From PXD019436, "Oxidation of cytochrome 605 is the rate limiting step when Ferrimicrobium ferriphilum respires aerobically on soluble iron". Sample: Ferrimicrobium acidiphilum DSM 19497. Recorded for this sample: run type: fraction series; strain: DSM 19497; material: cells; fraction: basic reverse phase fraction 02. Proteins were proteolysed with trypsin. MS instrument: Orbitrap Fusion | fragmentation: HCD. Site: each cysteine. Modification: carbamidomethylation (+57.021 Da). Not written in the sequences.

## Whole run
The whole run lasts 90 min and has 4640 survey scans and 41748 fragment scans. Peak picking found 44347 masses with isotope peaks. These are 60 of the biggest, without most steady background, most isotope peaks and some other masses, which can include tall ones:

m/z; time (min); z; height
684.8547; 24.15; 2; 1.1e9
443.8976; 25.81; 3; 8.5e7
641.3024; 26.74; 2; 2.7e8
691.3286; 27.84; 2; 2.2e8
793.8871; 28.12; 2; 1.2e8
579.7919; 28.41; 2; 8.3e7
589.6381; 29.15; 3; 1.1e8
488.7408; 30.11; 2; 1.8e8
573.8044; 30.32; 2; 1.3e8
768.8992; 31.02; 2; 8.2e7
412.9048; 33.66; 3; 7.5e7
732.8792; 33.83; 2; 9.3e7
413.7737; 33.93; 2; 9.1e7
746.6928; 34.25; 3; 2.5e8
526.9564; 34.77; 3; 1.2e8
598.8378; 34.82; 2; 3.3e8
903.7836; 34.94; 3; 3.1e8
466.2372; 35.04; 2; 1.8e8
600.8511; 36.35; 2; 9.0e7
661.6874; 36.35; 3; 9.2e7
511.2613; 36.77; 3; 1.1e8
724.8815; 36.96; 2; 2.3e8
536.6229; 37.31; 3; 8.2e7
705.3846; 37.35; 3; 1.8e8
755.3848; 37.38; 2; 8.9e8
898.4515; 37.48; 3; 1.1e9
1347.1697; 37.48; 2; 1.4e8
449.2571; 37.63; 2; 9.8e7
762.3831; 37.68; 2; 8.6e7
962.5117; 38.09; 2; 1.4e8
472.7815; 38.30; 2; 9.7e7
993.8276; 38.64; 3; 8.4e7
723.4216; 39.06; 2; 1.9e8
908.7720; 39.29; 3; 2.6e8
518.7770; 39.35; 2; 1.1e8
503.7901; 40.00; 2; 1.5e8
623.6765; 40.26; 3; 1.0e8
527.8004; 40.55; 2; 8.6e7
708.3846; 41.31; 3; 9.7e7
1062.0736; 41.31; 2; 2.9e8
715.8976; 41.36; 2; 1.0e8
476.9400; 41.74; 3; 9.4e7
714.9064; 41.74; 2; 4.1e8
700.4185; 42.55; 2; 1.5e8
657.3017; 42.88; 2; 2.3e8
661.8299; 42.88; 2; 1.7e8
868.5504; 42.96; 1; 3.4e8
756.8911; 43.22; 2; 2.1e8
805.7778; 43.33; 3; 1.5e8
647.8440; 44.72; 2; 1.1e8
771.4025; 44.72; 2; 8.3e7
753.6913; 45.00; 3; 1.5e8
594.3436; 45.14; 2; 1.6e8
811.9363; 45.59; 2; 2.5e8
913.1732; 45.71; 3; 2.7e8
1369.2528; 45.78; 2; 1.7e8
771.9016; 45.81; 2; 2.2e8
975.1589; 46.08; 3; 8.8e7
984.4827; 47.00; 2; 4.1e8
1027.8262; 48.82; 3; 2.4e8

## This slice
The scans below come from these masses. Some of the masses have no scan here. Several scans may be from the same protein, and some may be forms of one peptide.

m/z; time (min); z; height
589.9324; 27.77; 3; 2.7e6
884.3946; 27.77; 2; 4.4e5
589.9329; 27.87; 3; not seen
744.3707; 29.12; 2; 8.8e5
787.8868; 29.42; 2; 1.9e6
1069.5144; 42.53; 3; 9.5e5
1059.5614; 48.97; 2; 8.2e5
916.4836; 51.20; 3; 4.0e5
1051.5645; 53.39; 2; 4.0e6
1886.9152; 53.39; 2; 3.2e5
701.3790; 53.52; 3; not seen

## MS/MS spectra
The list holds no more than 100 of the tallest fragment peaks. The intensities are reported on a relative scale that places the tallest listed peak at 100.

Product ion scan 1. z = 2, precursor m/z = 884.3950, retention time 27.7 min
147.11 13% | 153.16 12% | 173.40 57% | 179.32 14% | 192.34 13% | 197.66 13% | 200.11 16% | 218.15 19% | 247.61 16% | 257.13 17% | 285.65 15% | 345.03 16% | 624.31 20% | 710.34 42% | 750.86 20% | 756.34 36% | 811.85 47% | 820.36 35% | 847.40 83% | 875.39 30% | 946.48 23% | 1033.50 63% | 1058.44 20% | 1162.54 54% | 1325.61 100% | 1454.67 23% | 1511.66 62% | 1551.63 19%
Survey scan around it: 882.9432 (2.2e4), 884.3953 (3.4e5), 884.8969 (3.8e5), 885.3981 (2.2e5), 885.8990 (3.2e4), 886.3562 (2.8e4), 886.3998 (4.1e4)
Annotated peaks: y(1) +K (147.11), y(2) +A (218.15), y(6) (710.34), y(7) +H (847.40), y(8) +V (946.48), y(9) +S (1033.50), y(10) +E (1162.54), y(11) +Y (1325.61), y(12) +E (1454.67), y(13) +G (1511.66), y(13)²⁺ (756.34), y(14)²⁺ +Q (820.36), b(3) +GAQ (257.13), b(10) (1058.44), y(14)-NH3²⁺ (811.85), precursor-H2O²⁺ (875.39)
Candidate: GAQGEYESVHSFEEAK (confidence 0.99)
From: Methyltransferase domain-containing protein (FEAC_09400, A0A0D8FVC2)

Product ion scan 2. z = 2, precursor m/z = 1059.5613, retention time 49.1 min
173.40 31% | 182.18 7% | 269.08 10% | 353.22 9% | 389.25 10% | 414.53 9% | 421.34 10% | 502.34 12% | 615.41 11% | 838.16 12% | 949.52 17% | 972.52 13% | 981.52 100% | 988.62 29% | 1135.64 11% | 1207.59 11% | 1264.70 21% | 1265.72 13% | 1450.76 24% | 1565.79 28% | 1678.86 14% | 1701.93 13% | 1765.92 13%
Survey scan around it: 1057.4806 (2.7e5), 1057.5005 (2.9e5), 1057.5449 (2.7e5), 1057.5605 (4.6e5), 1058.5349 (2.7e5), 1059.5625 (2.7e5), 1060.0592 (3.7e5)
Annotated peaks: y(3) +ITR (389.25), y(4) +L (502.34), y(5) +L (615.41), y(8) +PLY (988.62), y(9) +M[+15.9949] (1135.64), y(10) +E (1264.70), y(12) +GE (1450.76), y(13) +D (1565.79), y(14) +L (1678.86), y(15) +S (1765.92), y(17)²⁺ +PV (981.52), b(4) (353.22), y(17)-CH4SO²⁺ (949.52), y(17)-H2O²⁺ (972.52)
Candidate: GVPVSLDGEEM[+15.9949]PLYLLITR (confidence 0.99)
From: Argininosuccinate synthase (argG, A0A0D8FSV4)

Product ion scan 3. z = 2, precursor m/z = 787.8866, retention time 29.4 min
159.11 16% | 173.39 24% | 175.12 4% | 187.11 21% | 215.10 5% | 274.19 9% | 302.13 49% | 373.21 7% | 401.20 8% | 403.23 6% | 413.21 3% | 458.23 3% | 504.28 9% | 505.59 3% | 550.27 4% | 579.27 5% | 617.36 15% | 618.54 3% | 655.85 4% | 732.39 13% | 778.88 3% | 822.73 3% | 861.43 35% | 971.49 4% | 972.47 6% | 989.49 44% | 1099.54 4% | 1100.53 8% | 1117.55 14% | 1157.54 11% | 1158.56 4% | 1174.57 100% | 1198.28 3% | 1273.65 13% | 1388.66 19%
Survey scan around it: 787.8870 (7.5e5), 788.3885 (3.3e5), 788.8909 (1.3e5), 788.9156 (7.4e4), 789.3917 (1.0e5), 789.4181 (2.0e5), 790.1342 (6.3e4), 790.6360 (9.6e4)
Annotated peaks: y(1) +R (175.12), y(2) +V (274.19), y(3) +E (403.23), y(4) +T (504.28), y(5) +L (617.36), y(6) +D (732.39), y(7) +E (861.43), y(8) +Q (989.49), y(9) +Q (1117.55), y(10) +G (1174.57), y(11) +V (1273.65), y(12) +D (1388.66), b(2) +SV (187.11), b(3) +D (302.13), b(4) +V (401.20), b(5) +G (458.23), y(8)-H2O (971.49), y(8)-NH3 (972.47), y(9)-H2O (1099.54), y(9)-NH3 (1100.53), y(9)-H2O²⁺ (550.27), y(10)-NH3 (1157.54), y(10)-NH3²⁺ (579.27), a(2) (159.11), a(4) (373.21), precursor-H2O²⁺ (778.88), VD internal (215.10)
Candidate: SVDVGQQEDLTEVR (confidence 0.99)
From: Argininosuccinate synthase (argG, A0A0D8FSV4)

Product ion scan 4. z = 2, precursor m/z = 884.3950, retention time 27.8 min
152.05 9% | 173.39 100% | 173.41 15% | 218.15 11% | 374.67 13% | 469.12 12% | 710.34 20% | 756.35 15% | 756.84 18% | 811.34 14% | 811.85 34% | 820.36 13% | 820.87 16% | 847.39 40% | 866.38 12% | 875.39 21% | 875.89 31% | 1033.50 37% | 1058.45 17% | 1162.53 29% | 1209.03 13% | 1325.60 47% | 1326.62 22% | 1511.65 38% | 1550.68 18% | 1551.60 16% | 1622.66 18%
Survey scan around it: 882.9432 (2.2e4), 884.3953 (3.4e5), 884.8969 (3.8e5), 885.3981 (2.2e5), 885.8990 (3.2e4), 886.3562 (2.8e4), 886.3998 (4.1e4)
The same precursor as scan 1 and at about the same time. Shared peaks include that scan's y(6), y(7), y(9), y(10), y(11), y(13), y(13)²⁺ and y(14)²⁺.
Annotated peaks: y(2) +AK (218.15), y(6) (710.34), y(7) +H (847.39), y(9) +SV (1033.50), y(10) +E (1162.53), y(11) +Y (1325.60), y(13) +GE (1511.65), y(13)²⁺ (756.35), y(14)²⁺ +Q (820.36), b(10) (1058.45), b(15)²⁺ (811.34), y(14)-NH3²⁺ (811.85), precursor-H2O²⁺ (875.39), precursor-NH3²⁺ (875.89), y(14)²⁺ 13C (820.87)
Candidate: GAQGEYESVHSFEEAK (confidence 0.99)
From: Methyltransferase domain-containing protein (FEAC_09400, A0A0D8FVC2)

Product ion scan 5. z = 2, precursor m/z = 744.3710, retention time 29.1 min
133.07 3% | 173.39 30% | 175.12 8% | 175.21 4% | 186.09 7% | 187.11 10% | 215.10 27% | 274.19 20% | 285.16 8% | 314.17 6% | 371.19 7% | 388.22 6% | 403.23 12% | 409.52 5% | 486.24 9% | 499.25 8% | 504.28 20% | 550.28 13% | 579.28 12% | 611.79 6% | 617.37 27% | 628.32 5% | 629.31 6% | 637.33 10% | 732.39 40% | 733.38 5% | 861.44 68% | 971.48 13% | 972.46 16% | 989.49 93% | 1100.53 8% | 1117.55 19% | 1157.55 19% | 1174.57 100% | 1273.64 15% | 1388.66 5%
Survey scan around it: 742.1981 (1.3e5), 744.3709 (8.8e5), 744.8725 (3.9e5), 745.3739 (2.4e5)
Compared with scan 3, the neutral mass is about 87.03 Da lighter. Shared peaks include that scan's y(5), y(6), y(7), y(8), y(9), y(10), y(11) and y(12). Moved by the same mass: that scan's b(3) to 215.10 (b(2) here), b(4) to 314.17 (b(3) here), b(5) to 371.19 (b(4) here).
Annotated peaks: y(1) +R (175.12), y(2) +V (274.19), y(3) +E (403.23), y(4) +T (504.28), y(5) +L (617.37), y(6) +D (732.39), y(7) +E (861.44), y(8) +Q (989.49), y(9) +Q (1117.55), y(10) +G (1174.57), y(11) +V (1273.64), y(11)²⁺ (637.33), y(12) +D (1388.66), b(2) +VD (215.10), b(3) +V (314.17), b(4) +G (371.19), b(5) +Q (499.25), y(8)-H2O (971.48), y(8)-NH3 (972.46), y(8)-H2O²⁺ (486.24), y(9)-NH3 (1100.53), y(9)-H2O²⁺ (550.28), y(10)-NH3 (1157.55), y(10)-NH3²⁺ (579.28), y(11)-H2O²⁺ (628.32), a(2) (187.11), GQ internal (186.09), VGQ internal (285.16)
Candidate: VDVGQQEDLTEVR (confidence 0.99)
From: Argininosuccinate synthase (argG, A0A0D8FSV4)

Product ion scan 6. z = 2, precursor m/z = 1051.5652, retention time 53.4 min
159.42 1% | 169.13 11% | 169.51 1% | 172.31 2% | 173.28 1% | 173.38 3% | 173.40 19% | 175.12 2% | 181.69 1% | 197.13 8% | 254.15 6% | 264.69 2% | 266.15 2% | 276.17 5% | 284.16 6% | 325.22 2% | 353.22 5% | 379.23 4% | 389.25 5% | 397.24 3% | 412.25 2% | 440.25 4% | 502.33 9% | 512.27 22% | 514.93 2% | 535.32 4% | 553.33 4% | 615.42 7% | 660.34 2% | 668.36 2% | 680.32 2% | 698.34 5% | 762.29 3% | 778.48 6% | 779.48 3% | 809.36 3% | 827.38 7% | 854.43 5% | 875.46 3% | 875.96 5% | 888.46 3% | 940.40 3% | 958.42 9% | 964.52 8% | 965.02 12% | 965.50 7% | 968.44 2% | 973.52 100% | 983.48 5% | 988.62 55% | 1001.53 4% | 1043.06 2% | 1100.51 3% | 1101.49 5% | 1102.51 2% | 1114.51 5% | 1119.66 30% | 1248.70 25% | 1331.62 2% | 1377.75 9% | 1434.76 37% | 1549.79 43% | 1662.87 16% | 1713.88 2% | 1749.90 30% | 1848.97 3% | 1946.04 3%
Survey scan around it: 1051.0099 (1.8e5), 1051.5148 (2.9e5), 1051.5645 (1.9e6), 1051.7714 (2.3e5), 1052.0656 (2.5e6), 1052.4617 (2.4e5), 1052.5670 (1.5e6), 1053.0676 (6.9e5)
Relative to scan 2, the neutral mass is about 15.99 Da lighter. Shared peaks include scan 2's b(4), y(3), y(4), y(5) and y(8). Shifted by that mass: that scan's y(9) to 1119.66, y(10) to 1248.70, y(12) to 1434.76, y(13) to 1549.79, y(14) to 1662.87.
Annotated peaks: y(1) +R (175.12), y(2) +T (276.17), y(3) +I (389.25), y(4) +L (502.33), y(5) +L (615.42), y(6) +Y (778.48), y(8) +PL (988.62), y(9) +M (1119.66), y(10) +E (1248.70), y(11) +E (1377.75), y(12) +G (1434.76), y(13) +D (1549.79), y(14) +L (1662.87), y(15) +S (1749.90), y(15)²⁺ (875.46), y(16) +V (1848.97), y(17) +P (1946.04), y(17)²⁺ (973.52), b(3) +GVP (254.15), b(4) +V (353.22), b(5) +S (440.25), b(6) +L (553.33), b(7) +D (668.36), b(9) +GE (854.43), b(10) +E (983.48), b(11) +M (1114.51), b(16) (1713.88), y(17)-H2O²⁺ (964.52), y(17)-NH3²⁺ (965.02), b(6)-H2O (535.32), a(4) (325.22), a(5) (412.25), precursor-NH3²⁺ (1043.06), VP-CO internal (169.13), VP internal (197.13), PVS-H2O internal (266.15), PVS internal (284.16), PVSL internal (397.24), PVSLD internal (512.27)
Candidate: GVPVSLDGEEMPLYLLITR (confidence 0.99)
From: Argininosuccinate synthase (argG, A0A0D8FSV4)

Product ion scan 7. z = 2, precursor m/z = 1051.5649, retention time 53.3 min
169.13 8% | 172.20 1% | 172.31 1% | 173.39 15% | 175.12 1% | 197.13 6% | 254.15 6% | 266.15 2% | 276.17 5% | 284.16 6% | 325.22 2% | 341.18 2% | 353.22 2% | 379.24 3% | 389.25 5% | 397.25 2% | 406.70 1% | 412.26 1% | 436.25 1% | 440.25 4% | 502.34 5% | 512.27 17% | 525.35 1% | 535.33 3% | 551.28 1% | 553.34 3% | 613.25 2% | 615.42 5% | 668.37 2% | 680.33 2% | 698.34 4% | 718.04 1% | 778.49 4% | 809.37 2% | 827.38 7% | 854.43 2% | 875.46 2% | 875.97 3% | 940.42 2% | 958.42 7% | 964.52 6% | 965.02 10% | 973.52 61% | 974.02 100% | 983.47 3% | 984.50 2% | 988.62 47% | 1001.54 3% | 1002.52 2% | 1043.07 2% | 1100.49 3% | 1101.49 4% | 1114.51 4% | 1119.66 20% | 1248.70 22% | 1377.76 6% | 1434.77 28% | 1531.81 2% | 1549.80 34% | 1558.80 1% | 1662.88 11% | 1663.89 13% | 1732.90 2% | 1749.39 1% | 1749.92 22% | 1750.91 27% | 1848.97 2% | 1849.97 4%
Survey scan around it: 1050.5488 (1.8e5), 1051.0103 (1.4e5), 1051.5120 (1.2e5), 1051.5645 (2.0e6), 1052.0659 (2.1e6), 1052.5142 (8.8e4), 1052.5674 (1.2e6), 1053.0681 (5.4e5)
The same precursor as scan 6 and at about the same time. Shared peaks include that scan's y(11), y(12), y(13), y(14), y(15), y(15)²⁺, y(16) and y(17)²⁺.
Annotated peaks: y(1) +R (175.12), y(2) +T (276.17), y(3) +I (389.25), y(4) +L (502.34), y(5) +L (615.42), y(6) +Y (778.49), y(8) +PL (988.62), y(9) +M (1119.66), y(10) +E (1248.70), y(11) +E (1377.76), y(12) +G (1434.77), y(13) +D (1549.80), y(14) +L (1662.88), y(15) +S (1749.92), y(15)²⁺ (875.46), y(16) +V (1848.97), y(17)²⁺ +P (973.52), b(3) +GVP (254.15), b(4) +V (353.22), b(5) +S (440.25), b(6) +L (553.34), b(7) +D (668.37), b(9) +GE (854.43), b(10) +E (983.47), b(11) +M (1114.51), y(15)-NH3 (1732.90), y(17)-H2O²⁺ (964.52), y(17)-NH3²⁺ (965.02), b(6)-H2O (535.33), a(4) (325.22), a(5) (412.26), VP-CO internal (169.13), VP internal (197.13), PVS-H2O internal (266.15), PVS internal (284.16), PVSL internal (397.25), PVSLD internal (512.27), y(15)²⁺ 13C (875.97), y(17)²⁺ 13C (974.02), y(14) 13C (1663.89), y(15) 13C (1750.91), y(16) 13C (1849.97)
Candidate: GVPVSLDGEEMPLYLLITR (confidence 0.99)
From: Argininosuccinate synthase (argG, A0A0D8FSV4)

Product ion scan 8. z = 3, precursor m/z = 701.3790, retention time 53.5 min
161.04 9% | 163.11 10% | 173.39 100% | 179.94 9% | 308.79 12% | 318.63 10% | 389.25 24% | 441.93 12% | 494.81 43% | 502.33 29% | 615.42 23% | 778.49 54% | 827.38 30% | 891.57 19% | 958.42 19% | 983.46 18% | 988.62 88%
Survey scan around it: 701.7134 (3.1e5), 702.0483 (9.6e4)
Same neutral mass as scan 7, at another charge and at about the same time. Shared peaks include scan 7's b(10), y(3), y(4), y(5), y(6) and y(8).
Annotated peaks: y(3) +ITR (389.25), y(4) +L (502.33), y(5) +L (615.42), y(6) +Y (778.49), y(7) +L (891.57), y(8) +P (988.62), y(8)²⁺ (494.81), b(10) (983.46)
Candidate: GVPVSLDGEEMPLYLLITR (confidence 0.90)
From: Argininosuccinate synthase (argG, A0A0D8FSV4)

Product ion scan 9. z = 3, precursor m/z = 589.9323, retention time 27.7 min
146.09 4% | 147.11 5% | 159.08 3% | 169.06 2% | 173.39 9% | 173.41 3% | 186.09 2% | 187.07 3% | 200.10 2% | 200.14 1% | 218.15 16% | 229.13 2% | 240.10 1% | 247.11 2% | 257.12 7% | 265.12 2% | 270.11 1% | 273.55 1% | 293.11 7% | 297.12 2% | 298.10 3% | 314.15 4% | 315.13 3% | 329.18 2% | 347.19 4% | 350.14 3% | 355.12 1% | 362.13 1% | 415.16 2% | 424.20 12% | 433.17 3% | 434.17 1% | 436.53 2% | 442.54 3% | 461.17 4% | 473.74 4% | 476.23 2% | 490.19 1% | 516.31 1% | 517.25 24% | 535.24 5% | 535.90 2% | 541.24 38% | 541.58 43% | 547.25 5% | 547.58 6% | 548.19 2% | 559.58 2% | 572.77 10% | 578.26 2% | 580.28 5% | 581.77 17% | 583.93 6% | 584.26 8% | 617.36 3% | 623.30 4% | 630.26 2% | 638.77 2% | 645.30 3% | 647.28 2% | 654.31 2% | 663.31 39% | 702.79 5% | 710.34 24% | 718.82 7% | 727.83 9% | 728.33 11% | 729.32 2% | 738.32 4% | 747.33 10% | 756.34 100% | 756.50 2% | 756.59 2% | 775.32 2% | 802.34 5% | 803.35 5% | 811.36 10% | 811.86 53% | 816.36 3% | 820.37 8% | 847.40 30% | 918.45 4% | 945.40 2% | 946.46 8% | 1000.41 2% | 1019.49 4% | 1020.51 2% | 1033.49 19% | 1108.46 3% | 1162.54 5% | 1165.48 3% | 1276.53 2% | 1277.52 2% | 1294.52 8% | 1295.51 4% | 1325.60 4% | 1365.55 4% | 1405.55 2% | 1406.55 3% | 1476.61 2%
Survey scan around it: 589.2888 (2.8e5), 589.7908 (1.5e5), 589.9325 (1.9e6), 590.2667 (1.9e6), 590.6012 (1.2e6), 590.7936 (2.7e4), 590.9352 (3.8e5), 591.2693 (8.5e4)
Same neutral mass as scan 1, in a different charge state and at about the same time. The peaks in common include scan 1's y(6), y(7), y(8), y(9), y(10), y(11), y(13)²⁺ and y(14)²⁺.
Annotated peaks: y(1) +K (147.11), y(2) +A (218.15), y(3) +E (347.19), y(4) +E (476.23), y(5) +F (623.30), y(6) +S (710.34), y(7) +H (847.40), y(7)²⁺ (424.20), y(8) +V (946.46), y(8)²⁺ (473.74), y(9) +S (1033.49), y(9)²⁺ (517.25), y(10) +E (1162.54), y(10)²⁺ (581.77), y(11) +Y (1325.60), y(11)²⁺ (663.31), y(12)²⁺ +E (727.83), y(13)²⁺ +G (756.34), y(14)²⁺ +Q (820.37), y(14)³⁺ (547.25), b(3) +GAQ (257.12), b(4) +G (314.15), y(2)-H2O (200.14), y(3)-H2O (329.18), y(10)-H2O²⁺ (572.77), y(12)-H2O²⁺ (718.82), y(13)-H2O²⁺ (747.33), y(14)-H2O²⁺ (811.36), y(14)-NH3²⁺ (811.86), b(3)-NH3 (240.10), b(4)-NH3 (297.12), b(13)-NH3²⁺ (702.79), b(15)-H2O²⁺ (802.34), a(3) (229.13), precursor-H2O³⁺ (583.93), GE-CO internal (159.08), GE-H2O internal (169.06), QG internal (186.09), GE internal (187.07), AQ internal (200.10), EY-CO internal (265.12), EY internal (293.11), QGE internal (315.13), GEY internal (350.14), y(14)³⁺ 13C (547.58), precursor-H2O³⁺ 13C (584.26), y(12)²⁺ 13C (728.33)
Candidate: GAQGEYESVHSFEEAK (confidence 0.99)
From: Methyltransferase domain-containing protein (FEAC_09400, A0A0D8FVC2)

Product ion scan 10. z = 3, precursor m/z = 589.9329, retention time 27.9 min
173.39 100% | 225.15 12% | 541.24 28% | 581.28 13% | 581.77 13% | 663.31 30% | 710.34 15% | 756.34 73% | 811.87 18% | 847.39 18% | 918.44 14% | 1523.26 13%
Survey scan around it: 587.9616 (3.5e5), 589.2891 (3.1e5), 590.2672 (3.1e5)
Same neutral mass as scan 1, in a different charge state and at about the same time. Recurring here: that scan's y(6), y(7) and y(13)²⁺.
Annotated peaks: y(6) (710.34), y(7) +H (847.39), y(10)²⁺ +ESV (581.77), y(11)²⁺ +Y (663.31), y(13)²⁺ +GE (756.34)
Candidate: GAQGEYESVHSFEEAK (confidence 0.90)
From: Methyltransferase domain-containing protein (FEAC_09400, A0A0D8FVC2)

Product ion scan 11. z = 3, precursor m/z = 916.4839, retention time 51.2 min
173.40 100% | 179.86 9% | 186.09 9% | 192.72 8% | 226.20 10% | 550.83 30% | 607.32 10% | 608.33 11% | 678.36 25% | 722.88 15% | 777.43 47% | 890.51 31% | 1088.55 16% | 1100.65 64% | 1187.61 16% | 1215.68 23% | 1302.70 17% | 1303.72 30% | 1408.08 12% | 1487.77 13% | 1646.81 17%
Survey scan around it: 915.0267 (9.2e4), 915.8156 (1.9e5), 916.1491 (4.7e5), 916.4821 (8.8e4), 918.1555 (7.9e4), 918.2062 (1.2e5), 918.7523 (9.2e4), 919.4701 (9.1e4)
Annotated peaks: y(6) (607.32), y(7) +A (678.36), y(8) +V (777.43), y(9) +I (890.51), y(11) +PL (1100.65), y(11)²⁺ (550.83), y(12) +D (1215.68), y(12)²⁺ (608.33), y(13) +S (1302.70), y(15) +NA (1487.77), b(11) (1088.55), b(12) +V (1187.61), AN internal (186.09), y(13) 13C (1303.72)
Candidate: IGESASTIDTLVANASDPLIVANAAGFK at M+2 (confidence 0.90)
From: Lipid II isoglutaminyl synthase (glutamine-hydrolyzing) subunit MurT (murC1, A0A0D8FTW2)

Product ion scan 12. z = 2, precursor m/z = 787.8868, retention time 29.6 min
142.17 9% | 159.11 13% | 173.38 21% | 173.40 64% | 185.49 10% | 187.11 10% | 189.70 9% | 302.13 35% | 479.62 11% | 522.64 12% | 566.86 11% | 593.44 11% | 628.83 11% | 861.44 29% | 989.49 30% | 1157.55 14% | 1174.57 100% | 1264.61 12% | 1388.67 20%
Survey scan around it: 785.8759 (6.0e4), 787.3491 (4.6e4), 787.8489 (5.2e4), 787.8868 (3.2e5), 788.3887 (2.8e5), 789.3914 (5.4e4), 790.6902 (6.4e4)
Same precursor as scan 3 and at about the same time. Recurring here: scan 3's b(2), b(3), y(7), y(8), y(10) and y(12).
Annotated peaks: y(7) (861.44), y(8) +Q (989.49), y(10) +GQ (1174.57), y(12) +DV (1388.67), b(2) +SV (187.11), b(3) +D (302.13), y(10)-NH3 (1157.55), a(2) (159.11)
Candidate: SVDVGQQEDLTEVR (confidence 0.90)
From: Argininosuccinate synthase (argG, A0A0D8FSV4)

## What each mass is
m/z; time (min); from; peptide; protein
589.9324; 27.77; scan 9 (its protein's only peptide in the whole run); GAQGEYESVHSFEEAK; Methyltransferase domain-containing protein (A0A0D8FVC2) (rests on one peptide)
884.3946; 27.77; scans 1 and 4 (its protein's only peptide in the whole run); GAQGEYESVHSFEEAK; Methyltransferase domain-containing protein (A0A0D8FVC2) (rests on one peptide)
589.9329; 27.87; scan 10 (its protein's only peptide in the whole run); GAQGEYESVHSFEEAK; Methyltransferase domain-containing protein (A0A0D8FVC2) (rests on one peptide)
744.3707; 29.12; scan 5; VDVGQQEDLTEVR; argG
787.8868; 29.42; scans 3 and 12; SVDVGQQEDLTEVR; argG
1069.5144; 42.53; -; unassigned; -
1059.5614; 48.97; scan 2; GVPVSLDGEEM[+15.9949]PLYLLITR; argG
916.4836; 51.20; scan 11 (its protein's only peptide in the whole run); IGESASTIDTLVANASDPLIVANAAGFK at M+2; murC1 (rests on one peptide)
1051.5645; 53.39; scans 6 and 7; GVPVSLDGEEMPLYLLITR; argG
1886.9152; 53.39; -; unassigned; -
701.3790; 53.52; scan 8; GVPVSLDGEEMPLYLLITR; argG

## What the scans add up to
- Scans 2, 3, 5, 6, 7, 8 and 12: 3 peptides of Argininosuccinate synthase (argG, A0A0D8FSV4). These scans cover residues 34-47 and 221-239 of its 397 residues.